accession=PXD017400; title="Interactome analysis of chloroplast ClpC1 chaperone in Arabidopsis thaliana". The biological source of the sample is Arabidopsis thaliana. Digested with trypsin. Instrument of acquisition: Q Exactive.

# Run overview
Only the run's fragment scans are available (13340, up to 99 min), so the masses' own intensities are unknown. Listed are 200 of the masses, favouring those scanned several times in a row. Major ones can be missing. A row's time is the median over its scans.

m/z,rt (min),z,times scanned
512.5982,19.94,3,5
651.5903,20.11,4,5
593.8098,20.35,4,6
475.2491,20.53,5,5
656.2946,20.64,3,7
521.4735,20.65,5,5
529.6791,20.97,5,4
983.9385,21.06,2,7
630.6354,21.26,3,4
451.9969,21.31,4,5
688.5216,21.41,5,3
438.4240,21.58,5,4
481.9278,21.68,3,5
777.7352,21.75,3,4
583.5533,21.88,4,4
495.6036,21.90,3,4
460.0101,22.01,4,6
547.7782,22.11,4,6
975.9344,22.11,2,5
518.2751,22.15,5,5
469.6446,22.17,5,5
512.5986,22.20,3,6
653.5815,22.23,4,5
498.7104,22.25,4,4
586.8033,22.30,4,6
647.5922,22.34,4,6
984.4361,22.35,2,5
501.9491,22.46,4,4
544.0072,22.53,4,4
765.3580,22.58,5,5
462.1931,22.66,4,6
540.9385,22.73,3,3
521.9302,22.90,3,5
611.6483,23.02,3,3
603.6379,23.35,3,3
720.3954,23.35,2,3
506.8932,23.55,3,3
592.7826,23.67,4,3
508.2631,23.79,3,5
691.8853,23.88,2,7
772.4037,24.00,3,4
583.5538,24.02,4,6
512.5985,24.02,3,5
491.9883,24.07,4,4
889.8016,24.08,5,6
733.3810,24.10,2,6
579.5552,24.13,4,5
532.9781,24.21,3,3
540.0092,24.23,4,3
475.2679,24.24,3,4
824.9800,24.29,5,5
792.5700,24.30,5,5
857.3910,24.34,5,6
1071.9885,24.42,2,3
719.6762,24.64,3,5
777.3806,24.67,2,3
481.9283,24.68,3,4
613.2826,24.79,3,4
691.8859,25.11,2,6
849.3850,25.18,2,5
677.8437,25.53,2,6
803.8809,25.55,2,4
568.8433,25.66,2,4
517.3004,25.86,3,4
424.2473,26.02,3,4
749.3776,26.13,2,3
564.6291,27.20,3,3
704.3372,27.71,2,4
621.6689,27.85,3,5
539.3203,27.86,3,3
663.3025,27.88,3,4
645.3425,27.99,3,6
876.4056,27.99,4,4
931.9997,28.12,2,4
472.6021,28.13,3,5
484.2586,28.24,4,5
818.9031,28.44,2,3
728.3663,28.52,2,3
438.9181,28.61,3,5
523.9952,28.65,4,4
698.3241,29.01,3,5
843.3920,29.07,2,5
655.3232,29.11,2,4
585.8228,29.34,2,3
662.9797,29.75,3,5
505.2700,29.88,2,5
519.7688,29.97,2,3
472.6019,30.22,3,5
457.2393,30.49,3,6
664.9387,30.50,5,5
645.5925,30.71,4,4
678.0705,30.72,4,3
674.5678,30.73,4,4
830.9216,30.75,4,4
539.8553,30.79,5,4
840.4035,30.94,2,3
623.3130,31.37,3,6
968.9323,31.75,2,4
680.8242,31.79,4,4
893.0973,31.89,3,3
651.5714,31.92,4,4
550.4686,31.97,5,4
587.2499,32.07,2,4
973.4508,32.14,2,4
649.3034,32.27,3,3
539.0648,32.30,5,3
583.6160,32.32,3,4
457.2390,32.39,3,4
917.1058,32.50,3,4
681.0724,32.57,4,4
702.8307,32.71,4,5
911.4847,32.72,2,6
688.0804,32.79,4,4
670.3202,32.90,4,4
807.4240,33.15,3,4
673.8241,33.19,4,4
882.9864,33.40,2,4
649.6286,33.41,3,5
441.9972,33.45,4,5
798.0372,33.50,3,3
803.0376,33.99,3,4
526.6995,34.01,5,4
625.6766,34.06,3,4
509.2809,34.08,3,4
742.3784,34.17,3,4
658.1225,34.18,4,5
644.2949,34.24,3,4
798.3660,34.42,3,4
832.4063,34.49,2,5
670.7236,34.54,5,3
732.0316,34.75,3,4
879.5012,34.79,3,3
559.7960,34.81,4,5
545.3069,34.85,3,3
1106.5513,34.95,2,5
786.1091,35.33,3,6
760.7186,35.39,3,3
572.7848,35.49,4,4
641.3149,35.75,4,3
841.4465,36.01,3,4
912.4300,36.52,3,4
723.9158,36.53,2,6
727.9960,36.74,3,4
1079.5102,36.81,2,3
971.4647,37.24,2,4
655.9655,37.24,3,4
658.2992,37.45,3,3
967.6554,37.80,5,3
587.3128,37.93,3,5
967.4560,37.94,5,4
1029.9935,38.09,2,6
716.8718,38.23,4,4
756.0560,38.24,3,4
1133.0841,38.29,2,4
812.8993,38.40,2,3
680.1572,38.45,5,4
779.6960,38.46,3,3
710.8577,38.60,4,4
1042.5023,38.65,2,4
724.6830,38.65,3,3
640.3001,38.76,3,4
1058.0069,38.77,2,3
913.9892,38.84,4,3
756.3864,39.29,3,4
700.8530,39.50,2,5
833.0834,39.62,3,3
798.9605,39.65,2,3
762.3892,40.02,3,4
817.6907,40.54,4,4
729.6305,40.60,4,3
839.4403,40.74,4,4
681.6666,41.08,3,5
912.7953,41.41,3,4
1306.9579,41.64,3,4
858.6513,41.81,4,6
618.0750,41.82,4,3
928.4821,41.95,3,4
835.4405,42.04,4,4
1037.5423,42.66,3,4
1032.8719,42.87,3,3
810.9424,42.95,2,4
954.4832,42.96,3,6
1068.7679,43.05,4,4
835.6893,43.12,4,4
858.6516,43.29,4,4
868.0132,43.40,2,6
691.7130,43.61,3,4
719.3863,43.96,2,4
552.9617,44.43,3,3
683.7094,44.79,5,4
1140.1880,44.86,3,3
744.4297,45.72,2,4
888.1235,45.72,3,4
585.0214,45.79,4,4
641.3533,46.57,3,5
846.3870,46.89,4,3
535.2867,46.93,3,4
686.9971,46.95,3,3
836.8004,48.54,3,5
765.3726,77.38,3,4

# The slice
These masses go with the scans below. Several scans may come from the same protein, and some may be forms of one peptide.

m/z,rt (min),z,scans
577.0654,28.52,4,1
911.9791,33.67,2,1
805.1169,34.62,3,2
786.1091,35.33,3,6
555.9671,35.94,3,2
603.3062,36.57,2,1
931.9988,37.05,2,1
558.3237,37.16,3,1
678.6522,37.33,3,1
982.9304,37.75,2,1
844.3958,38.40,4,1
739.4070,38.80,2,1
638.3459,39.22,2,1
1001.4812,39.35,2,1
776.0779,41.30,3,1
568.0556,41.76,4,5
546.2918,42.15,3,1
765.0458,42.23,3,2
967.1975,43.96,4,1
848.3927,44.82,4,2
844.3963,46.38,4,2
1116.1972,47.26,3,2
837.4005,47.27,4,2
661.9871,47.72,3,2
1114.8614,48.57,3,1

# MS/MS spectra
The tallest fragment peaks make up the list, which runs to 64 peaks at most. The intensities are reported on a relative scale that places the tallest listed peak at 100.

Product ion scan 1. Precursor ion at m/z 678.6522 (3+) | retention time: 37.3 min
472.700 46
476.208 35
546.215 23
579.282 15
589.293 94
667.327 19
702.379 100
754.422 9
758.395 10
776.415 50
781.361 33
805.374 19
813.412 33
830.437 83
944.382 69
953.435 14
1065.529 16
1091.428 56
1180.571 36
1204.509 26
Peptide call: AHPDVFNM[+31.9898]M[+15.9949]LQILEDGR (90%)
From: Chaperone protein ClpC1, chloroplastic (CLPC1, Q9FI56) (or a close relative)
Fragment annotation:
472.700 46 b(8)++
476.208 35 y(4)
546.215 23 b(9)++
579.282 15 unassigned
589.293 94 y(5)
667.327 19 b(6)
702.379 100 y(6)
754.422 9 unassigned
758.395 10 unassigned
776.415 50 unassigned
781.361 33 b(7)
805.374 19 unassigned
813.412 33 y(7)-NH3
830.437 83 y(7)
944.382 69 b(8)
953.435 14 unassigned
1065.529 16 unassigned
1091.428 56 b(9)
1180.571 36 unassigned
1204.509 26 b(10)

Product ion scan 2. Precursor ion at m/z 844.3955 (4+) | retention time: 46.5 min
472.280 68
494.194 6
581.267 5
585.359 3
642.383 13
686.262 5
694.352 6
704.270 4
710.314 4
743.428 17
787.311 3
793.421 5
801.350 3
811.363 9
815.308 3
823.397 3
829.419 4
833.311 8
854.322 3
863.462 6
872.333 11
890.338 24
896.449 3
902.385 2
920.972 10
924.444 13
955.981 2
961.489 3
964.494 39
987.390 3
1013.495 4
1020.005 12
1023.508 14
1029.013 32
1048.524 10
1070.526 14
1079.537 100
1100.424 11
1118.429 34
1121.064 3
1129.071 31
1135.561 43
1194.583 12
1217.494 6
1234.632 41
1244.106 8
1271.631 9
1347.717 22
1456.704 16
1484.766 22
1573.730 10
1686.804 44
Peptide call: AESETGEEGPMVTESDIQHIVSSW[+31.9898]TGIPVEK (90%)
From: Chaperone protein ClpC1, chloroplastic (CLPC1, Q9FI56)
Fragment annotation:
472.280 68 y(4)
494.194 6 unassigned
581.267 5 unassigned
585.359 3 y(5)
642.383 13 y(6)
686.262 5 b(7)-H2O
694.352 6 unassigned
704.270 4 b(7)
710.314 4 unassigned
743.428 17 y(7)
787.311 3 unassigned
793.421 5 unassigned
801.350 3 unassigned
811.363 9 unassigned
815.308 3 b(8)-H2O
823.397 3 unassigned
829.419 4 unassigned
833.311 8 b(8)
854.322 3 unassigned
863.462 6 y(15)++
872.333 11 b(9)-H2O
890.338 24 b(9)
896.449 3 unassigned
902.385 2 unassigned
920.972 10 y(16)++
924.444 13 unassigned
955.981 2 y(17)-NH3++
961.489 3 y(8)
964.494 39 y(17)++
987.390 3 b(10)
1013.495 4 unassigned
1020.005 12 y(18)-H2O++
1023.508 14 unassigned
1029.013 32 y(18)++
1048.524 10 y(9)
1070.526 14 y(19)-H2O++
1079.537 100 y(19)++
1100.424 11 b(11)-H2O
1118.429 34 b(11)
1121.064 3 unassigned
1129.071 31 y(20)++
1135.561 43 y(10)
1194.583 12 y(21)++
1217.494 6 b(12)
1234.632 41 y(11)
1244.106 8 unassigned
1271.631 9 y(23)++
1347.717 22 y(12)
1456.704 16 unassigned
1484.766 22 y(13)
1573.730 10 unassigned
1686.804 44 unassigned

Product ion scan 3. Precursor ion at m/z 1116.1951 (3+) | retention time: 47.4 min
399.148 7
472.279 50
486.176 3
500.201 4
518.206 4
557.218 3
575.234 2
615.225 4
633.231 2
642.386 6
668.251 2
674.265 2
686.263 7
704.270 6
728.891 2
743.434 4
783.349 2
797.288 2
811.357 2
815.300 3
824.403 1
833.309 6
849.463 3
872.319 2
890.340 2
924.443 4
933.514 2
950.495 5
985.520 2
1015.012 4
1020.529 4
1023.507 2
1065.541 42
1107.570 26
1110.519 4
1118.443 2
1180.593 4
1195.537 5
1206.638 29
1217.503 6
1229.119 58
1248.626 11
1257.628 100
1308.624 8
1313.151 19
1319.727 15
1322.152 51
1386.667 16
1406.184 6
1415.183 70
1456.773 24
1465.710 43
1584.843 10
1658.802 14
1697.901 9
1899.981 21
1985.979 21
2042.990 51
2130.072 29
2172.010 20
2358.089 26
Relative to scan 2, the neutral mass is about 27.99 Da lighter. Recurring here: that scan's b(7), b(8), b(9), b(11), b(12), y(4), y(6) and y(7). Moved by the same mass: that scan's y(8) to 933.514, y(9) to 1020.529, y(10) to 1107.570, y(11) to 1206.638, y(12) to 1319.727.
Peptide call: AESETGEEGPMVTESDIQHIVSSW[+3.9949]TGIPVEK (90%)
From: Chaperone protein ClpC1, chloroplastic (CLPC1, Q9FI56)
Fragment annotation:
399.148 7 b(4)-H2O
472.279 50 y(4)
486.176 3 unassigned
500.201 4 b(5)-H2O
518.206 4 b(5)
557.218 3 b(6)-H2O
575.234 2 b(6)
615.225 4 unassigned
633.231 2 unassigned
642.386 6 y(6)
668.251 2 unassigned
674.265 2 unassigned
686.263 7 b(7)-H2O
704.270 6 b(7)
728.891 2 y(13)++
743.434 4 y(7)
783.349 2 unassigned
797.288 2 unassigned
811.357 2 unassigned
815.300 3 b(8)-H2O
824.403 1 unassigned
833.309 6 b(8)
849.463 3 y(15)++
872.319 2 b(9)-H2O
890.340 2 b(9)
924.443 4 unassigned
933.514 2 y(8)
950.495 5 y(17)++
985.520 2 unassigned
1015.012 4 y(18)++
1020.529 4 y(9)
1023.507 2 unassigned
1065.541 42 y(19)++
1107.570 26 y(10)
1110.519 4 precursor-NH3+++
1118.443 2 b(11)
1180.593 4 y(21)++
1195.537 5 unassigned
1206.638 29 y(11)
1217.503 6 b(12)
1229.119 58 y(22)++
1248.626 11 y(23)-H2O++
1257.628 100 y(23)++
1308.624 8 unassigned
1313.151 19 y(24)-H2O++
1319.727 15 y(12)
1322.152 51 y(24)++
1386.667 16 y(25)++
1406.184 6 y(26)-H2O++
1415.183 70 y(26)++
1456.773 24 y(13)
1465.710 43 y(27)++
1584.843 10 y(14)
1658.802 14 unassigned
1697.901 9 y(15)
1899.981 21 y(17)
1985.979 21 unassigned
2042.990 51 unassigned
2130.072 29 y(19)
2172.010 20 unassigned
2358.089 26 unassigned

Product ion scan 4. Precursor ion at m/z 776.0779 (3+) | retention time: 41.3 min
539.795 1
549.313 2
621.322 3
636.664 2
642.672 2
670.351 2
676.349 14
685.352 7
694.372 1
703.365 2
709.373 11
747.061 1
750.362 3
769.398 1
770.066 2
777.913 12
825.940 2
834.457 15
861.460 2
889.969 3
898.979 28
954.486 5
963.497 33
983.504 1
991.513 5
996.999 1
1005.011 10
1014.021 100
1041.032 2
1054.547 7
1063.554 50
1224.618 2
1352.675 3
Peptide call: SLVTEELK[+57.0215]QYFRPEFLNR (90%)
From: Chaperone protein ClpC1, chloroplastic (CLPC1, Q9FI56) (or a close relative)
Fragment annotation:
539.795 1 y(8)++
549.313 2 y(4)
621.322 3 y(9)++
636.664 2 unassigned
642.672 2 unassigned
670.351 2 unassigned
676.349 14 y(10)-H2O++
685.352 7 y(10)++
694.372 1 unassigned
703.365 2 unassigned
709.373 11 y(16)+++
747.061 1 unassigned
750.362 3 unassigned
769.398 1 y(11)-NH3++
770.066 2 precursor-H2O+++
777.913 12 y(11)++
825.940 2 y(12)-NH3++
834.457 15 y(12)++
861.460 2 unassigned
889.969 3 y(13)-H2O++
898.979 28 y(13)++
954.486 5 b(15)-NH3++
963.497 33 y(14)++
983.504 1 unassigned
991.513 5 unassigned
996.999 1 unassigned
1005.011 10 y(15)-H2O++
1014.021 100 y(15)++
1041.032 2 unassigned
1054.547 7 y(16)-H2O++
1063.554 50 y(16)++
1224.618 2 y(9)-NH3
1352.675 3 y(10)-NH3

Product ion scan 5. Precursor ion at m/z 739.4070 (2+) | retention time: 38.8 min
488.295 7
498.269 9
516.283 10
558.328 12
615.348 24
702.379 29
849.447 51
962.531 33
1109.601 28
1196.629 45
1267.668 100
Peptide call: PIASFIFSGPTGVGK (99%)
From: Chaperone protein ClpC1, chloroplastic (CLPC1, Q9FI56) (or a close relative)
Fragment annotation:
488.295 7 unassigned
498.269 9 b(5)-H2O
516.283 10 b(5)
558.328 12 y(6)
615.348 24 y(7)
702.379 29 y(8)
849.447 51 y(9)
962.531 33 y(10)
1109.601 28 y(11)
1196.629 45 y(12)
1267.668 100 y(13)

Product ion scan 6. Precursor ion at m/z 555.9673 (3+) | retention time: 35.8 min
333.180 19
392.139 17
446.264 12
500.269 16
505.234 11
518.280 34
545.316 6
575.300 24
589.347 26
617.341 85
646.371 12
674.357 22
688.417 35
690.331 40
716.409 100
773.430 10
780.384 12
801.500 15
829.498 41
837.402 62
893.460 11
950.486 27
Peptide call: RPYTVVLFDEIE[+57.0215]K (55%); else RPYTVVLFDEIEK[+57.0215] (15%)
From: Chaperone protein ClpC1, chloroplastic (CLPC1, Q9FI56), if the peptide is right
Fragment annotation (best match):
333.180 19 y(2)
392.139 17 unassigned
446.264 12 y(3)
500.269 16 b(4)-H2O
505.234 11 int(LFDE)
518.280 34 b(4)
545.316 6 unassigned
575.300 24 y(4)
589.347 26 a(5)
617.341 85 b(5)
646.371 12 unassigned
674.357 22 unassigned
688.417 35 a(6)
690.331 40 y(5)
716.409 100 b(6)
773.430 10 unassigned
780.384 12 unassigned
801.500 15 a(7)
829.498 41 b(7)
837.402 62 y(6)
893.460 11 unassigned
950.486 27 y(7)

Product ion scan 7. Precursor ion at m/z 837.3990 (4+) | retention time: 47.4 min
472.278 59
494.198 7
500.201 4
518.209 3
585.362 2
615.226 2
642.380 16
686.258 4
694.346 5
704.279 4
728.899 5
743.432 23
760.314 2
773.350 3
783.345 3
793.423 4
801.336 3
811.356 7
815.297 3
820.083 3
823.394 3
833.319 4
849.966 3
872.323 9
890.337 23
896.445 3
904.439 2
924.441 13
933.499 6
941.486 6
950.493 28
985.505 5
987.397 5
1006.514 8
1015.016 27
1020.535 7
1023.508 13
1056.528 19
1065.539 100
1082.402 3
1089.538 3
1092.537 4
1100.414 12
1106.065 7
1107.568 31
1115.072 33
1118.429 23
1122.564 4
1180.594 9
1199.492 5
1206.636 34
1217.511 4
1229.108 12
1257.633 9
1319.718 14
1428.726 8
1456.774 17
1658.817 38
Same neutral mass as scan 3, in a different charge state and at about the same time. Shared peaks include scan 3's y(13), y(13)++, y(17)++, y(18)++, y(19)++, y(21)++, y(22)++ and y(23)++.
Peptide call: AESETGEEGPMVTESDIQHIVSSW[+3.9949]TGIPVEK (90%)
From: Chaperone protein ClpC1, chloroplastic (CLPC1, Q9FI56)
Fragment annotation:
472.278 59 y(4)
494.198 7 unassigned
500.201 4 b(5)-H2O
518.209 3 b(5)
585.362 2 y(5)
615.226 2 unassigned
642.380 16 y(6)
686.258 4 b(7)-H2O
694.346 5 unassigned
704.279 4 b(7)
728.899 5 y(13)++
743.432 23 y(7)
760.314 2 unassigned
773.350 3 unassigned
783.345 3 unassigned
793.423 4 unassigned
801.336 3 unassigned
811.356 7 unassigned
815.297 3 b(8)-H2O
820.083 3 unassigned
823.394 3 unassigned
833.319 4 b(8)
849.966 3 unassigned
872.323 9 b(9)-H2O
890.337 23 b(9)
896.445 3 unassigned
904.439 2 unassigned
924.441 13 unassigned
933.499 6 y(8)
941.486 6 y(17)-H2O++
950.493 28 y(17)++
985.505 5 unassigned
987.397 5 b(10)
1006.514 8 y(18)-NH3++
1015.016 27 y(18)++
1020.535 7 y(9)
1023.508 13 unassigned
1056.528 19 y(19)-H2O++
1065.539 100 y(19)++
1082.402 3 unassigned
1089.538 3 unassigned
1092.537 4 unassigned
1100.414 12 b(11)-H2O
1106.065 7 y(20)-H2O++
1107.568 31 y(10)
1115.072 33 y(20)++
1118.429 23 b(11)
1122.564 4 unassigned
1180.594 9 y(21)++
1199.492 5 b(12)-H2O
1206.636 34 y(11)
1217.511 4 b(12)
1229.108 12 y(22)++
1257.633 9 y(23)++
1319.718 14 y(12)
1428.726 8 unassigned
1456.774 17 y(13)
1658.817 38 unassigned

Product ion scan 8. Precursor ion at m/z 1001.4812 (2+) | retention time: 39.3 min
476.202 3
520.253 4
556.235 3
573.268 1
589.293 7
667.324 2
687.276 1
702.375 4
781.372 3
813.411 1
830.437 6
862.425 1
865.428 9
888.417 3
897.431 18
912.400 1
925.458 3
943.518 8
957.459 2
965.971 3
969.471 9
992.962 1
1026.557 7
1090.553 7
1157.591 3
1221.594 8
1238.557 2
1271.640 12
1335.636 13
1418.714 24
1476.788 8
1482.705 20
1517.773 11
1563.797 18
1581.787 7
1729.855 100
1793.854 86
Relative to scan 1, the neutral mass is about 31.99 Da lighter. Recurring here: scan 1's b(6), b(7), y(5), y(6) and y(7). Shifted by that mass: that scan's b(8) to 912.400.
Peptide call: AHPDVFNMM[+15.9949]LQILEDGR (99%)
From: Chaperone protein ClpC1, chloroplastic (CLPC1, Q9FI56) (or a close relative)
Fragment annotation:
476.202 3 unassigned
520.253 4 b(5)
556.235 3 unassigned
573.268 1 int(PDVFN)
589.293 7 y(5)
667.324 2 b(6)
687.276 1 unassigned
702.375 4 y(6)
781.372 3 b(7)
813.411 1 y(7)-NH3
830.437 6 y(7)
862.425 1 unassigned
865.428 9 y(15)-CH4SO++
888.417 3 y(15)-H2O++
897.431 18 y(15)++
912.400 1 b(8)
925.458 3 unassigned
943.518 8 y(8)
957.459 2 y(16)-NH3++
965.971 3 y(16)++
969.471 9 unassigned
992.962 1 precursor-NH3++
1026.557 7 y(9)-CH4SO
1090.553 7 y(9)
1157.591 3 y(10)-CH4SO
1221.594 8 y(10)
1238.557 2 unassigned
1271.640 12 y(11)-CH4SO
1335.636 13 y(11)
1418.714 24 y(12)-CH4SO
1476.788 8 unassigned
1482.705 20 y(12)
1517.773 11 y(13)-CH4SO
1563.797 18 unassigned
1581.787 7 y(13)
1729.855 100 y(15)-CH4SO
1793.854 86 y(15)

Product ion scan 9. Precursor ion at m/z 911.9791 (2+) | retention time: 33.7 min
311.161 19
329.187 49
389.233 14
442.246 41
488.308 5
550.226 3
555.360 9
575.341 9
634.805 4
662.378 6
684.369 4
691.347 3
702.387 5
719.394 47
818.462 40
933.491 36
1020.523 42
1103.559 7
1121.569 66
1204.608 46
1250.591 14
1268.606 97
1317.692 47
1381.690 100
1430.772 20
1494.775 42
Peptide call: NTLLIM[+15.9949]TSN[+0.9840]VGSSVIEK (99%)
From: Chaperone protein ClpC1, chloroplastic (CLPC1, Q9FI56) (or a close relative)
Fragment annotation:
311.161 19 unassigned
329.187 49 unassigned
389.233 14 unassigned
442.246 41 unassigned
488.308 5 y(4)
550.226 3 unassigned
555.360 9 unassigned
575.341 9 y(5)
634.805 4 y(12)++
662.378 6 y(6)
684.369 4 b(6)-H2O
691.347 3 y(13)++
702.387 5 b(6)
719.394 47 y(7)
818.462 40 y(8)
933.491 36 y(9)
1020.523 42 y(10)
1103.559 7 y(11)-H2O
1121.569 66 y(11)
1204.608 46 y(12)-CH4SO
1250.591 14 y(12)-H2O
1268.606 97 y(12)
1317.692 47 y(13)-CH4SO
1381.690 100 y(13)
1430.772 20 y(14)-CH4SO
1494.775 42 y(14)

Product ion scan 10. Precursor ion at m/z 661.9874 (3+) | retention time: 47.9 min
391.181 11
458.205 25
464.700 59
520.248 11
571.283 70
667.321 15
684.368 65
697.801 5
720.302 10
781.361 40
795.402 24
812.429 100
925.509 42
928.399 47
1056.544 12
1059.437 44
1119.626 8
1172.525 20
Against scan 8, this peptide measures about 18.01 Da lighter. The peaks in common include scan 8's b(5), b(6) and b(7). Shifted by that mass: scan 8's y(5) to 571.283, y(6) to 684.368, y(7) to 812.429, y(8) to 925.509.
Peptide call: AHPDVFNM[+15.9949]MLQILED[-18.0106]GR (55%); else AHPDVFNM[+15.9949]MLQILE[-18.0106]DGR (35%)
From: Chaperone protein ClpC1, chloroplastic (CLPC1, Q9FI56) (or a close relative)
Fragment annotation (best match):
391.181 11 b(7)++
458.205 25 y(4)
464.700 59 b(8)++
520.248 11 b(5)
571.283 70 y(5)
667.321 15 b(6)
684.368 65 y(6)
697.801 5 unassigned
720.302 10 int(PDVFNM[+15.9949])
781.361 40 b(7)
795.402 24 y(7)-NH3
812.429 100 y(7)
925.509 42 y(8)
928.399 47 b(8)
1056.544 12 y(9)
1059.437 44 b(9)
1119.626 8 unassigned
1172.525 20 b(10)

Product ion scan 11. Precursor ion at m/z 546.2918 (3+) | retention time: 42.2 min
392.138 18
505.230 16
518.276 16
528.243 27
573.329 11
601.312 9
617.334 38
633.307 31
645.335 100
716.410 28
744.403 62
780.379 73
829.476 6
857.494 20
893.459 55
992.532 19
Peptide call: [+27.9949]-RPYTVVLFDEIEK (30%)
From: Chaperone protein ClpC1, chloroplastic (CLPC1, Q9FI56), if the peptide is right
Fragment annotation:
392.138 18 unassigned
505.230 16 int(LFDE)
518.276 16 y(4)
528.243 27 unassigned
573.329 11 unassigned
601.312 9 unassigned
617.334 38 unassigned
633.307 31 y(5)
645.335 100 b(5)
716.410 28 a(6)
744.403 62 b(6)
780.379 73 y(6)
829.476 6 unassigned
857.494 20 b(7)
893.459 55 y(7)
992.532 19 y(8)

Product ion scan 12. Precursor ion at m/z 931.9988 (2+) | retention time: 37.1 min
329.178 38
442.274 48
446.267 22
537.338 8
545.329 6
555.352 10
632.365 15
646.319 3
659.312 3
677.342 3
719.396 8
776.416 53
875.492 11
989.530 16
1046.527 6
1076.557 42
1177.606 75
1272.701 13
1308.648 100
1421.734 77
Peptide call: NTLLIMTSNVGSSVIE[+57.0215]K (55%); else NTLLIMTSNVGSSVIEK[+57.0215] (15%)
From: Chaperone protein ClpC1, chloroplastic (CLPC1, Q9FI56) (or a close relative), if the peptide is right
Fragment annotation (best match):
329.178 38 b(3)
442.274 48 b(4)
446.267 22 y(3)
537.338 8 b(5)-H2O
545.329 6 y(4)
555.352 10 b(5)
632.365 15 y(5)
646.319 3 y(12)-NH3++
659.312 3 unassigned
677.342 3 unassigned
719.396 8 y(6)
776.416 53 y(7)
875.492 11 y(8)
989.530 16 y(9)
1046.527 6 unassigned
1076.557 42 y(10)
1177.606 75 y(11)
1272.701 13 unassigned
1308.648 100 y(12)
1421.734 77 y(13)

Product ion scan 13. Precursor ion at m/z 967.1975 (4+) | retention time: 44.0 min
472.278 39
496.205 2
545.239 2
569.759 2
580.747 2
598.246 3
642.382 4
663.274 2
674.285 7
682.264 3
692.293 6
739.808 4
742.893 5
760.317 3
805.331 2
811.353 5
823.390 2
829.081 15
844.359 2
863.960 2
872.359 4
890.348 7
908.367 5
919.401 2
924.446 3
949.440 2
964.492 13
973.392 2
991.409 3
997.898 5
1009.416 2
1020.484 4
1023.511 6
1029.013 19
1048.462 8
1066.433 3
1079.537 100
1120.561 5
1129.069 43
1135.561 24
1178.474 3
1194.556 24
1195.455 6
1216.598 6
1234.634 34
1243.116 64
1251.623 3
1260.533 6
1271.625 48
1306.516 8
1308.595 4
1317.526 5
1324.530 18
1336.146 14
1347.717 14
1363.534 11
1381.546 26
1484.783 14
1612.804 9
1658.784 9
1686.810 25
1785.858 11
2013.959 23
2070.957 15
Relative to scan 2, the neutral mass is about 491.21 Da heavier. Shared peaks include that scan's y(11), y(12), y(13), y(17)++, y(18)++, y(19)++, y(20)++ and y(23)++. Shifted by that mass: that scan's b(8) to 1324.530 (b(12) here), b(9) to 1381.546 (b(13) here).
Peptide call: EM[+15.9949]SKAESETGEEGPMVTESDIQHIVSSW[+31.9898]TGIPVEK (85%)
From: Chaperone protein ClpC1, chloroplastic (CLPC1, Q9FI56)
Fragment annotation:
472.278 39 y(4)
496.205 2 b(9)-H2O++
545.239 2 b(5)-H2O
569.759 2 unassigned
580.747 2 unassigned
598.246 3 b(11)++
642.382 4 y(6)
663.274 2 unassigned
674.285 7 b(6)-H2O
682.264 3 b(13)-H2O++
692.293 6 b(6)
739.808 4 b(14)++
742.893 5 y(13)++
760.317 3 unassigned
805.331 2 b(15)++
811.353 5 unassigned
823.390 2 unassigned
829.081 15 y(22)+++
844.359 2 unassigned
863.960 2 unassigned
872.359 4 unassigned
890.348 7 b(8)-H2O
908.367 5 b(8)
919.401 2 unassigned
924.446 3 unassigned
949.440 2 unassigned
964.492 13 y(17)++
973.392 2 unassigned
991.409 3 b(9)-H2O
997.898 5 unassigned
1009.416 2 b(9)
1020.484 4 unassigned
1023.511 6 unassigned
1029.013 19 y(18)++
1048.462 8 unassigned
1066.433 3 b(10)
1079.537 100 y(19)++
1120.561 5 y(20)-NH3++
1129.069 43 y(20)++
1135.561 24 y(10)
1178.474 3 unassigned
1194.556 24 unassigned
1195.455 6 unassigned
1216.598 6 unassigned
1234.634 34 y(11)
1243.116 64 y(22)++
1251.623 3 unassigned
1260.533 6 unassigned
1271.625 48 y(23)++
1306.516 8 b(12)-H2O
1308.595 4 unassigned
1317.526 5 unassigned
1324.530 18 b(12)
1336.146 14 y(24)++
1347.717 14 y(12)
1363.534 11 b(13)-H2O
1381.546 26 b(13)
1484.783 14 y(13)
1612.804 9 unassigned
1658.784 9 unassigned
1686.810 25 unassigned
1785.858 11 unassigned
2013.959 23 unassigned
2070.957 15 unassigned

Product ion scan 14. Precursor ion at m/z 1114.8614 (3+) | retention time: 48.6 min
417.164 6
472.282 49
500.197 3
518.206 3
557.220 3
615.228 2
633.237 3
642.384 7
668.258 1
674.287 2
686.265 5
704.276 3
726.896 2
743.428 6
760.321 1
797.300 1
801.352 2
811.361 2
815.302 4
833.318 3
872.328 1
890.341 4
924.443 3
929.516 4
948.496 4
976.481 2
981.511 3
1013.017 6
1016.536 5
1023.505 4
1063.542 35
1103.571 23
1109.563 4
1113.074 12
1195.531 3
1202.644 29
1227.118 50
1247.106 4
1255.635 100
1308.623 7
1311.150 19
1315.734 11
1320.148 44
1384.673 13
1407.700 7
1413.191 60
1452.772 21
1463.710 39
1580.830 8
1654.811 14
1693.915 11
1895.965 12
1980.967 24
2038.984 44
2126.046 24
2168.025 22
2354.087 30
Relative to scan 3, this peptide measures about 4.00 Da lighter. Shared peaks include scan 3's b(5), b(7), b(8), b(9), y(4), y(6) and y(7). Moved by the same mass: scan 3's y(8) to 929.516, y(9) to 1016.536, y(10) to 1103.571, y(11) to 1202.644, y(12) to 1315.734.
Peptide call: AESETGEEGPMVTESDIQHIVSSWTGIPVEK (99%)
From: Chaperone protein ClpC1, chloroplastic (CLPC1, Q9FI56)
Fragment annotation:
417.164 6 b(4)
472.282 49 y(4)
500.197 3 b(5)-H2O
518.206 3 b(5)
557.220 3 b(6)-H2O
615.228 2 unassigned
633.237 3 unassigned
642.384 7 y(6)
668.258 1 unassigned
674.287 2 unassigned
686.265 5 b(7)-H2O
704.276 3 b(7)
726.896 2 y(13)++
743.428 6 y(7)
760.321 1 unassigned
797.300 1 unassigned
801.352 2 unassigned
811.361 2 unassigned
815.302 4 b(8)-H2O
833.318 3 b(8)
872.328 1 b(9)-H2O
890.341 4 b(9)
924.443 3 unassigned
929.516 4 y(8)
948.496 4 y(17)++
976.481 2 unassigned
981.511 3 unassigned
1013.017 6 y(18)++
1016.536 5 y(9)
1023.505 4 unassigned
1063.542 35 y(19)++
1103.571 23 y(10)
1109.563 4 unassigned
1113.074 12 y(20)++
1195.531 3 unassigned
1202.644 29 y(11)
1227.118 50 y(22)++
1247.106 4 y(23)-NH3++
1255.635 100 y(23)++
1308.623 7 unassigned
1311.150 19 y(24)-H2O++
1315.734 11 y(12)
1320.148 44 y(24)++
1384.673 13 y(25)++
1407.700 7 unassigned
1413.191 60 y(26)++
1452.772 21 y(13)
1463.710 39 y(27)++
1580.830 8 y(14)
1654.811 14 unassigned
1693.915 11 y(15)
1895.965 12 y(17)
1980.967 24 unassigned
2038.984 44 unassigned
2126.046 24 y(19)
2168.025 22 unassigned
2354.087 30 unassigned

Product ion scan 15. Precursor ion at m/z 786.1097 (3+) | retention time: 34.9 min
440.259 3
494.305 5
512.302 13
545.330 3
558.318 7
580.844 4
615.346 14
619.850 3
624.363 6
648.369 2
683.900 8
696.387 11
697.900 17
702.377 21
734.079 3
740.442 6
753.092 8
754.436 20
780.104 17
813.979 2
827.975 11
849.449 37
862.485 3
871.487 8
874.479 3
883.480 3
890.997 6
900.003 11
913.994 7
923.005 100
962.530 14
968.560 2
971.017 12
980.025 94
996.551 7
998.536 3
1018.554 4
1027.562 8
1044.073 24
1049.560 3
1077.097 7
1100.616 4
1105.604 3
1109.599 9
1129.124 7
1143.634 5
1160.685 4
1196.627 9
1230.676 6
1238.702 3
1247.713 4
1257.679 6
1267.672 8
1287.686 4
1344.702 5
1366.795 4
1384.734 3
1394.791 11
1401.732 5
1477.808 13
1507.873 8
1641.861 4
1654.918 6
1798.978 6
Relative to scan 5, this peptide measures about 878.51 Da heavier. Recurring here: that scan's y(6), y(7), y(8), y(9), y(10), y(11), y(12) and y(13). Shifted by that mass: scan 5's b(5) to 1394.791 (b(13) here).
Peptide call: VGLKNPNRPIASFIFSGPTGVGK (99%)
From: Chaperone protein ClpC1, chloroplastic (CLPC1, Q9FI56) (or a close relative)
Fragment annotation:
440.259 3 b(8)++
494.305 5 b(5)-H2O
512.302 13 unassigned
545.330 3 b(10)++
558.318 7 y(6)
580.844 4 b(11)++
615.346 14 y(7)
619.850 3 unassigned
624.363 6 b(12)++
648.369 2 unassigned
683.900 8 unassigned
696.387 11 y(20)+++
697.900 17 b(13)++
702.377 21 y(8)
734.079 3 y(21)+++
740.442 6 unassigned
753.092 8 unassigned
754.436 20 b(14)++
780.104 17 precursor-H2O+++
813.979 2 unassigned
827.975 11 b(15)++
849.449 37 y(9)
862.485 3 b(8)-NH3
871.487 8 b(16)++
874.479 3 y(17)++
883.480 3 unassigned
890.997 6 b(17)-H2O++
900.003 11 b(17)++
913.994 7 y(18)-H2O++
923.005 100 y(18)++
962.530 14 y(10)
968.560 2 unassigned
971.017 12 y(19)-H2O++
980.025 94 y(19)++
996.551 7 unassigned
998.536 3 unassigned
1018.554 4 b(20)-H2O++
1027.562 8 b(20)++
1044.073 24 y(20)++
1049.560 3 unassigned
1077.097 7 b(21)++
1100.616 4 y(21)++
1105.604 3 b(22)++
1109.599 9 y(11)
1129.124 7 y(22)++
1143.634 5 unassigned
1160.685 4 b(11)
1196.627 9 y(12)
1230.676 6 unassigned
1238.702 3 unassigned
1247.713 4 b(12)
1257.679 6 unassigned
1267.672 8 y(13)
1287.686 4 unassigned
1344.702 5 unassigned
1366.795 4 a(13)
1384.734 3 unassigned
1394.791 11 b(13)
1401.732 5 unassigned
1477.808 13 y(15)
1507.873 8 b(14)
1641.861 4 unassigned
1654.918 6 unassigned
1798.978 6 b(17)

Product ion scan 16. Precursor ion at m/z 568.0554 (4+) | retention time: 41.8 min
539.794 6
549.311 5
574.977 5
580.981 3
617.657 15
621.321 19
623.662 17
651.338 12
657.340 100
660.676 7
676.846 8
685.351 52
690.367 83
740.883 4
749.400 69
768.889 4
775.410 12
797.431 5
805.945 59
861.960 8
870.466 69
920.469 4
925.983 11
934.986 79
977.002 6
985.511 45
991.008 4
Compared with scan 4, this peptide measures about 57.02 Da lighter. Shared peaks include scan 4's y(4), y(8)++, y(9)++ and y(10)++. Moved by the same mass, divided by the ion's charge: scan 4's y(11)++ to 749.400, y(12)++ to 805.945, y(13)++ to 870.466, y(14)++ to 934.986, y(15)++ to 985.511.
Peptide call: SLVTEELKQYFRPEFLNR (99%)
From: Chaperone protein ClpC1, chloroplastic (CLPC1, Q9FI56) (or a close relative)
Fragment annotation:
539.794 6 y(8)++
549.311 5 y(4)
574.977 5 unassigned
580.981 3 unassigned
617.657 15 unassigned
621.321 19 y(9)++
623.662 17 y(14)+++
651.338 12 unassigned
657.340 100 y(15)+++
660.676 7 unassigned
676.846 8 y(10)-NH3++
685.351 52 y(10)++
690.367 83 y(16)+++
740.883 4 y(11)-NH3++
749.400 69 y(11)++
768.889 4 unassigned
775.410 12 y(6)
797.431 5 y(12)-NH3++
805.945 59 y(12)++
861.960 8 y(13)-NH3++
870.466 69 y(13)++
920.469 4 unassigned
925.983 11 b(15)-NH3++
934.986 79 y(14)++
977.002 6 y(15)-NH3++
985.511 45 y(15)++
991.008 4 unassigned

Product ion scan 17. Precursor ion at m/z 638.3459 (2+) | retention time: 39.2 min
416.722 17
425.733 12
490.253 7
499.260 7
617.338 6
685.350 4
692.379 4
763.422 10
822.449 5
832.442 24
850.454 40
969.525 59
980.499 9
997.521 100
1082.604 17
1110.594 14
Peptide call: NPNRPIASFIF (99%)
From: Chaperone protein ClpC1, chloroplastic (CLPC1, Q9FI56) (or a close relative)
Fragment annotation:
416.722 17 b(8)-H2O++
425.733 12 b(8)++
490.253 7 b(9)-H2O++
499.260 7 b(9)++
617.338 6 unassigned
685.350 4 unassigned
692.379 4 b(6)
763.422 10 b(7)
822.449 5 unassigned
832.442 24 b(8)-H2O
850.454 40 b(8)
969.525 59 a(9)
980.499 9 b(9)-NH3
997.521 100 b(9)
1082.604 17 a(10)
1110.594 14 b(10)

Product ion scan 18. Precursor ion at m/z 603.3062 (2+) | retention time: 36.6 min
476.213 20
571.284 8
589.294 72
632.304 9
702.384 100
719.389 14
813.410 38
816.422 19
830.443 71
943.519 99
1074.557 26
Compared with scan 8, the neutral mass is about 796.35 Da lighter. Recurring here: scan 8's y(5), y(6), y(7) and y(8).
Peptide call: MMLQILEDGR (99%)
From: Chaperone protein ClpC1, chloroplastic (CLPC1, Q9FI56) (or a close relative)
Fragment annotation:
476.213 20 y(4)
571.284 8 y(5)-H2O
589.294 72 y(5)
632.304 9 unassigned
702.384 100 y(6)
719.389 14 unassigned
813.410 38 y(7)-NH3
816.422 19 unassigned
830.443 71 y(7)
943.519 99 y(8)
1074.557 26 y(9)

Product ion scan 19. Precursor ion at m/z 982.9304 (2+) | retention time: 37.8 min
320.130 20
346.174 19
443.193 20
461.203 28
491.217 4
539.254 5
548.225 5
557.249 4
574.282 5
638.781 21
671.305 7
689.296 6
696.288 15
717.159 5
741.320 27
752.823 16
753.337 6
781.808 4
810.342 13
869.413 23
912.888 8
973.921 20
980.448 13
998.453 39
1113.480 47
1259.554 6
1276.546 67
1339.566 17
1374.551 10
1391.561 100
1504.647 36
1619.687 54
Peptide call: [+27.9949]-IGFDLDYDEKDSSYNR (85%)
From: Chaperone protein ClpC1, chloroplastic (CLPC1, Q9FI56)
Fragment annotation:
320.130 20 unassigned
346.174 19 b(3)
443.193 20 b(4)-H2O
461.203 28 b(4)
491.217 4 y(8)-NH3++
539.254 5 y(4)
548.225 5 unassigned
557.249 4 y(9)++
574.282 5 b(5)
638.781 21 y(10)++
671.305 7 b(6)-H2O
689.296 6 unassigned
696.288 15 y(11)++
717.159 5 unassigned
741.320 27 y(6)
752.823 16 y(12)++
753.337 6 unassigned
781.808 4 unassigned
810.342 13 y(13)++
869.413 23 y(7)
912.888 8 unassigned
973.921 20 precursor-H2O++
980.448 13 y(8)-H2O
998.453 39 y(8)
1113.480 47 y(9)
1259.554 6 unassigned
1276.546 67 y(10)
1339.566 17 b(11)
1374.551 10 y(11)-NH3
1391.561 100 y(11)
1504.647 36 y(12)
1619.687 54 y(13)

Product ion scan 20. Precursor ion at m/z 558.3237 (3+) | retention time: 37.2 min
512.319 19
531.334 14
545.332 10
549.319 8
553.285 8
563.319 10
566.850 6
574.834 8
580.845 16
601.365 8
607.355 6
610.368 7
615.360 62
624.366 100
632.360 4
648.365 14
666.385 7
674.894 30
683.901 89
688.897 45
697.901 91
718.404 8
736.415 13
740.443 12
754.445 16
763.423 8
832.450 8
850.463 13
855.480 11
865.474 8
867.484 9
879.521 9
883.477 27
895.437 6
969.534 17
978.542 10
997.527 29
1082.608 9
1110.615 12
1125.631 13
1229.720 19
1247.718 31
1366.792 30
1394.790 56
Relative to scan 17, the neutral mass is about 397.27 Da heavier. Moved by the same mass, divided by the ion's charge: scan 17's b(8) to 1247.718 (b(12) here), b(8)++ to 624.366 (b(12)++ here), b(9) to 1394.790 (b(13) here), b(9)++ to 697.901 (b(13)++ here).
Peptide call: VGLKNPNRPIASFIF (99%)
From: Chaperone protein ClpC1, chloroplastic (CLPC1, Q9FI56) (or a close relative)
Fragment annotation:
512.319 19 b(5)
531.334 14 unassigned
545.332 10 b(10)++
549.319 8 unassigned
553.285 8 unassigned
563.319 10 unassigned
566.850 6 unassigned
574.834 8 unassigned
580.845 16 b(11)++
601.365 8 unassigned
607.355 6 unassigned
610.368 7 unassigned
615.360 62 b(12)-H2O++
624.366 100 b(12)++
632.360 4 unassigned
648.365 14 unassigned
666.385 7 unassigned
674.894 30 unassigned
683.901 89 unassigned
688.897 45 b(13)-H2O++
697.901 91 b(13)++
718.404 8 unassigned
736.415 13 unassigned
740.443 12 unassigned
754.445 16 b(14)++
763.423 8 unassigned
832.450 8 unassigned
850.463 13 unassigned
855.480 11 unassigned
865.474 8 unassigned
867.484 9 unassigned
879.521 9 b(8)
883.477 27 unassigned
895.437 6 unassigned
969.534 17 unassigned
978.542 10 unassigned
997.527 29 unassigned
1082.608 9 unassigned
1110.615 12 unassigned
1125.631 13 unassigned
1229.720 19 b(12)-H2O
1247.718 31 b(12)
1366.792 30 a(13)
1394.790 56 b(13)

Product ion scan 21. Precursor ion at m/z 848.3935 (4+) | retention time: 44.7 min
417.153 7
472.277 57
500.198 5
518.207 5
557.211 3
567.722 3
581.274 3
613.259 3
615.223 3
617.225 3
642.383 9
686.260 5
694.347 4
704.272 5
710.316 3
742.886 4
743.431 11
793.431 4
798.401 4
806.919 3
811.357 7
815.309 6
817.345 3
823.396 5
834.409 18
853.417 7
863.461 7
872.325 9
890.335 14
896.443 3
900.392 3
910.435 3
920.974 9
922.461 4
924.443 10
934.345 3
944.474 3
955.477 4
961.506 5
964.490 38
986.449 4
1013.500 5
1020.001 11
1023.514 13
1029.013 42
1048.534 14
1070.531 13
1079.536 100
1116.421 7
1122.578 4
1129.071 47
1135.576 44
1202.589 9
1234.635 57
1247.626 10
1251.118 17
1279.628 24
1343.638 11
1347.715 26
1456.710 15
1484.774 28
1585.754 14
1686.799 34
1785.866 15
Relative to scan 2, the neutral mass is about 15.99 Da heavier. Recurring here: that scan's y(12), y(13), y(15)++, y(16)++, y(17)++, y(18)++, y(19)++ and y(20)++. Moved by the same mass, divided by the ion's charge: scan 2's y(21)++ to 1202.589, y(23)++ to 1279.628.
Peptide call: AESETGEEGPM[+15.9949]VTESDIQHIVSSW[+31.9898]TGIPVEK (90%)
From: Chaperone protein ClpC1, chloroplastic (CLPC1, Q9FI56)
Fragment annotation:
417.153 7 unassigned
472.277 57 y(4)
500.198 5 b(5)-H2O
518.207 5 b(5)
557.211 3 unassigned
567.722 3 unassigned
581.274 3 unassigned
613.259 3 unassigned
615.223 3 unassigned
617.225 3 unassigned
642.383 9 y(6)
686.260 5 b(7)-H2O
694.347 4 unassigned
704.272 5 b(7)
710.316 3 unassigned
742.886 4 y(13)++
743.431 11 y(7)
793.431 4 unassigned
798.401 4 y(14)-NH3++
806.919 3 y(14)++
811.357 7 unassigned
815.309 6 b(8)-H2O
817.345 3 unassigned
823.396 5 unassigned
834.409 18 y(22)+++
853.417 7 y(23)+++
863.461 7 y(15)++
872.325 9 b(9)-H2O
890.335 14 b(9)
896.443 3 y(24)+++
900.392 3 unassigned
910.435 3 unassigned
920.974 9 y(16)++
922.461 4 unassigned
924.443 10 unassigned
934.345 3 unassigned
944.474 3 y(8)-NH3
955.477 4 y(17)-H2O++
961.506 5 y(8)
964.490 38 y(17)++
986.449 4 unassigned
1013.500 5 unassigned
1020.001 11 y(18)-H2O++
1023.514 13 unassigned
1029.013 42 y(18)++
1048.534 14 y(9)
1070.531 13 y(19)-H2O++
1079.536 100 y(19)++
1116.421 7 b(11)-H2O
1122.578 4 unassigned
1129.071 47 y(20)++
1135.576 44 y(10)
1202.589 9 y(21)++
1234.635 57 y(11)
1247.626 10 y(23)-CH4SO++
1251.118 17 y(22)++
1279.628 24 y(23)++
1343.638 11 unassigned
1347.715 26 y(12)
1456.710 15 unassigned
1484.774 28 y(13)
1585.754 14 unassigned
1686.799 34 unassigned
1785.866 15 unassigned

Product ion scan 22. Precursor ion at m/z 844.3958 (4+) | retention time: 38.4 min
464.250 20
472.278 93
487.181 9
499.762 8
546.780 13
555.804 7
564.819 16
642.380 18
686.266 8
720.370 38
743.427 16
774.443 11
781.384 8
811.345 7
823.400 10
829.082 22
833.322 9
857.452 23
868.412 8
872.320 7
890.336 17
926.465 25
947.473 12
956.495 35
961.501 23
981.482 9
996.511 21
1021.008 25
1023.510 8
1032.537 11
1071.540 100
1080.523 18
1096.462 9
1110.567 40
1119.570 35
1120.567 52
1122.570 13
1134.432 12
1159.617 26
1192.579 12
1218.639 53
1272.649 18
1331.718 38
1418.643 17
Peptide call: AESETGEEGPM[+15.9949]VTESDIQHIVSSW[+15.9949]TGIPVEK (35%)
From: Chaperone protein ClpC1, chloroplastic (CLPC1, Q9FI56), if the peptide is right
Fragment annotation:
464.250 20 y(8)-H2O++
472.278 93 y(4)
487.181 9 unassigned
499.762 8 unassigned
546.780 13 unassigned
555.804 7 unassigned
564.819 16 unassigned
642.380 18 y(6)
686.266 8 b(7)-H2O
720.370 38 unassigned
743.427 16 y(7)
774.443 11 unassigned
781.384 8 unassigned
811.345 7 unassigned
823.400 10 unassigned
829.082 22 y(22)+++
833.322 9 b(8)
857.452 23 unassigned
868.412 8 unassigned
872.320 7 b(9)-H2O
890.336 17 b(9)
926.465 25 unassigned
947.473 12 unassigned
956.495 35 y(17)++
961.501 23 unassigned
981.482 9 unassigned
996.511 21 unassigned
1021.008 25 y(18)++
1023.510 8 unassigned
1032.537 11 y(9)
1071.540 100 y(19)++
1080.523 18 unassigned
1096.462 9 unassigned
1110.567 40 unassigned
1119.570 35 y(10)
1120.567 52 unassigned
1122.570 13 unassigned
1134.432 12 b(11)
1159.617 26 unassigned
1192.579 12 unassigned
1218.639 53 y(11)
1272.649 18 unassigned
1331.718 38 y(12)
1418.643 17 unassigned

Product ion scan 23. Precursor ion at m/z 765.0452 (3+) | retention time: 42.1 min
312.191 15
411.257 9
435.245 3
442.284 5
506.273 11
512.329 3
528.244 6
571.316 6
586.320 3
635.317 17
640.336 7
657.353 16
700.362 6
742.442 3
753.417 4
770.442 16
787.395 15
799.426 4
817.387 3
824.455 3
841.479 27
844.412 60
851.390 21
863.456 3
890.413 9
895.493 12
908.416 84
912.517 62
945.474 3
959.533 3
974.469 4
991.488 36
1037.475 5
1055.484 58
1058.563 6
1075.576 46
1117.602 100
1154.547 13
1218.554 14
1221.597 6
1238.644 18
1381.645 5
Peptide call: SELAK[+57.0215]ALAAYYFGSEEAM[+15.9949]IR (40%); else [+57.0215]-SELAKALAAYYFGSEEAM[+15.9949]IR (15%); else SE[+57.0215]LAKALAAYYFGSEEAM[+15.9949]IR (15%)
From: Chaperone protein ClpC1, chloroplastic (CLPC1, Q9FI56) (or a close relative), if the peptide is right
Fragment annotation (best match):
312.191 15 unassigned
411.257 9 unassigned
435.245 3 y(3)
442.284 5 unassigned
506.273 11 y(4)
512.329 3 unassigned
528.244 6 y(9)++
571.316 6 unassigned
586.320 3 b(5)
635.317 17 y(5)
640.336 7 b(6)-NH3
657.353 16 b(6)
700.362 6 y(6)-CH4SO
742.442 3 a(7)
753.417 4 b(7)-NH3
770.442 16 b(7)
787.395 15 y(7)-CH4SO
799.426 4 unassigned
817.387 3 unassigned
824.455 3 b(8)-NH3
841.479 27 b(8)
844.412 60 y(8)-CH4SO
851.390 21 y(7)
863.456 3 unassigned
890.413 9 y(8)-H2O
895.493 12 b(9)-NH3
908.416 84 y(8)
912.517 62 b(9)
945.474 3 unassigned
959.533 3 unassigned
974.469 4 unassigned
991.488 36 y(9)-CH4SO
1037.475 5 y(9)-H2O
1055.484 58 y(9)
1058.563 6 b(10)-NH3
1075.576 46 b(10)
1117.602 100 unassigned
1154.547 13 y(10)-CH4SO
1218.554 14 y(10)
1221.597 6 b(11)-NH3
1238.644 18 b(11)
1381.645 5 unassigned

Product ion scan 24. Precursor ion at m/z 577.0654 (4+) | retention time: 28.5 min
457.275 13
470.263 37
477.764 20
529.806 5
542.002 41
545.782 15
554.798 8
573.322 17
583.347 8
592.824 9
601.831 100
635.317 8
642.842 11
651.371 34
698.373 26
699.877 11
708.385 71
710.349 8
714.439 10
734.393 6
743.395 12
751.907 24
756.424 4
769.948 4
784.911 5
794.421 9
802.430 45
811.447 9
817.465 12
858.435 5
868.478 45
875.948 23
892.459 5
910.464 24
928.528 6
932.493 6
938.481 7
Peptide call: NTLLIM[+15.9949]TSNVGSSVIEK[+57.0215]GGRR (30%); else NTLLIM[+15.9949]TSNVGSSVIE[+57.0215]KGGRR (10%)
From: Chaperone protein ClpC1, chloroplastic (CLPC1, Q9FI56) (or a close relative), if the peptide is right
Fragment annotation (best match):
457.275 13 unassigned
470.263 37 unassigned
477.764 20 unassigned
529.806 5 y(9)++
542.002 41 unassigned
545.782 15 unassigned
554.798 8 unassigned
573.322 17 y(10)++
583.347 8 unassigned
592.824 9 y(11)-H2O++
601.831 100 y(11)++
635.317 8 unassigned
642.842 11 unassigned
651.371 34 y(12)++
698.373 26 unassigned
699.877 11 y(13)-NH3++
708.385 71 y(13)++
710.349 8 unassigned
714.439 10 unassigned
734.393 6 unassigned
743.395 12 y(14)-NH3++
751.907 24 y(14)++
756.424 4 unassigned
769.948 4 unassigned
784.911 5 unassigned
794.421 9 unassigned
802.430 45 y(15)++
811.447 9 unassigned
817.465 12 unassigned
858.435 5 unassigned
868.478 45 unassigned
875.948 23 y(16)++
892.459 5 unassigned
910.464 24 unassigned
928.528 6 unassigned
932.493 6 y(17)++
938.481 7 unassigned

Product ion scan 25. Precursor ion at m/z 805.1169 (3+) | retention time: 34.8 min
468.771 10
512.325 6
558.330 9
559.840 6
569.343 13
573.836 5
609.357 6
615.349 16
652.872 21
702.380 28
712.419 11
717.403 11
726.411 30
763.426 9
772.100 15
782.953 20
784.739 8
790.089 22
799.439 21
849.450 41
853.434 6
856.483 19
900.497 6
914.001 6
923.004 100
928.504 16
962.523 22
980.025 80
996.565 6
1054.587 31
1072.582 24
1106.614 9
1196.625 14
Against scan 15, the neutral mass is about 57.02 Da heavier. Recurring here: scan 15's y(6), y(7), y(8), y(9), y(10), y(12), y(18)++ and y(19)++. Shifted by that mass, divided by the ion's charge: that scan's b(8)++ to 468.771, b(10)++ to 573.836, b(11)++ to 609.357, b(12)++ to 652.872, b(13)++ to 726.411.
Peptide call: VGLK[+57.0215]NPNRPIASFIFSGPTGVGK (85%)
From: Chaperone protein ClpC1, chloroplastic (CLPC1, Q9FI56) (or a close relative)
Fragment annotation:
468.771 10 b(8)++
512.325 6 unassigned
558.330 9 y(6)
559.840 6 unassigned
569.343 13 b(5)
573.836 5 b(10)++
609.357 6 b(11)++
615.349 16 y(7)
652.872 21 b(12)++
702.380 28 y(8)
712.419 11 unassigned
717.403 11 b(13)-H2O++
726.411 30 b(13)++
763.426 9 unassigned
772.100 15 unassigned
782.953 20 b(14)++
784.739 8 unassigned
790.089 22 unassigned
799.439 21 precursor-NH3+++
849.450 41 y(9)
853.434 6 unassigned
856.483 19 b(15)++
900.497 6 unassigned
914.001 6 y(18)-H2O++
923.004 100 y(18)++
928.504 16 b(17)++
962.523 22 y(10)
980.025 80 y(19)++
996.565 6 unassigned
1054.587 31 unassigned
1072.582 24 y(20)++
1106.614 9 unassigned
1196.625 14 y(12)

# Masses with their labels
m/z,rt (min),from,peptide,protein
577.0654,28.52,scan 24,NTLLIM[+15.9949]TSNVGSSVIEK[+57.0215]GGRR (only a guess),"CLPC1 (or a close relative), if the peptide is right"
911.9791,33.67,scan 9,NTLLIM[+15.9949]TSN[+0.9840]VGSSVIEK,CLPC1 (or a close relative)
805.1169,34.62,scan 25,VGLK[+57.0215]NPNRPIASFIFSGPTGVGK,CLPC1 (or a close relative)
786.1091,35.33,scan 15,VGLKNPNRPIASFIFSGPTGVGK,CLPC1 (or a close relative)
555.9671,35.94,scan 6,RPYTVVLFDEIE[+57.0215]K (uncertain),"CLPC1, if the peptide is right"
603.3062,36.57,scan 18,MMLQILEDGR,CLPC1 (or a close relative)
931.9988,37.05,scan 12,NTLLIMTSNVGSSVIE[+57.0215]K (uncertain),"CLPC1 (or a close relative), if the peptide is right"
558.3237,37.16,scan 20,VGLKNPNRPIASFIF,CLPC1 (or a close relative)
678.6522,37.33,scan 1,AHPDVFNM[+31.9898]M[+15.9949]LQILEDGR,CLPC1 (or a close relative)
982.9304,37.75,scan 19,[+27.9949]-IGFDLDYDEKDSSYNR,CLPC1
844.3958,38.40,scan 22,AESETGEEGPM[+15.9949]VTESDIQHIVSSW[+15.9949]TGIPVEK (only a guess),"CLPC1, if the peptide is right"
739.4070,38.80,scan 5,PIASFIFSGPTGVGK,CLPC1 (or a close relative)
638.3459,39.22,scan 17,NPNRPIASFIF,CLPC1 (or a close relative)
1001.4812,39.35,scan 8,AHPDVFNMM[+15.9949]LQILEDGR,CLPC1 (or a close relative)
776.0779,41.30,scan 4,SLVTEELK[+57.0215]QYFRPEFLNR,CLPC1 (or a close relative)
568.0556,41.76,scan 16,SLVTEELKQYFRPEFLNR,CLPC1 (or a close relative)
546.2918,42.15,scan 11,[+27.9949]-RPYTVVLFDEIEK (only a guess),"CLPC1, if the peptide is right"
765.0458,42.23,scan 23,SELAK[+57.0215]ALAAYYFGSEEAM[+15.9949]IR (only a guess),"CLPC1 (or a close relative), if the peptide is right"
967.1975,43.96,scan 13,EM[+15.9949]SKAESETGEEGPMVTESDIQHIVSSW[+31.9898]TGIPVEK,CLPC1
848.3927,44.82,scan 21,AESETGEEGPM[+15.9949]VTESDIQHIVSSW[+31.9898]TGIPVEK,CLPC1
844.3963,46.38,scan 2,AESETGEEGPMVTESDIQHIVSSW[+31.9898]TGIPVEK,CLPC1
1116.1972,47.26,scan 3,AESETGEEGPMVTESDIQHIVSSW[+3.9949]TGIPVEK,CLPC1
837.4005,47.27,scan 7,AESETGEEGPMVTESDIQHIVSSW[+3.9949]TGIPVEK,CLPC1
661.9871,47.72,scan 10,AHPDVFNM[+15.9949]MLQILED[-18.0106]GR (site uncertain),CLPC1 (or a close relative)
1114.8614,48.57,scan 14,AESETGEEGPMVTESDIQHIVSSWTGIPVEK,CLPC1

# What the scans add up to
- Scans 1, 2, 3, 4, 5, 7, 8, 9, 10, 13, 14, 15, 16, 17, 18, 19, 20, 21 and 25: 11 peptides of Chaperone protein ClpC1, chloroplastic (CLPC1, Q9FI56). These scans cover residues 556-590, 629-651, 722-738, 751-767, 772-787 and 790-807 of its 929 residues. 8 of the peptides could also come from a close relative. Scans 6, 11, 12, 22, 23 and 24 may belong here too.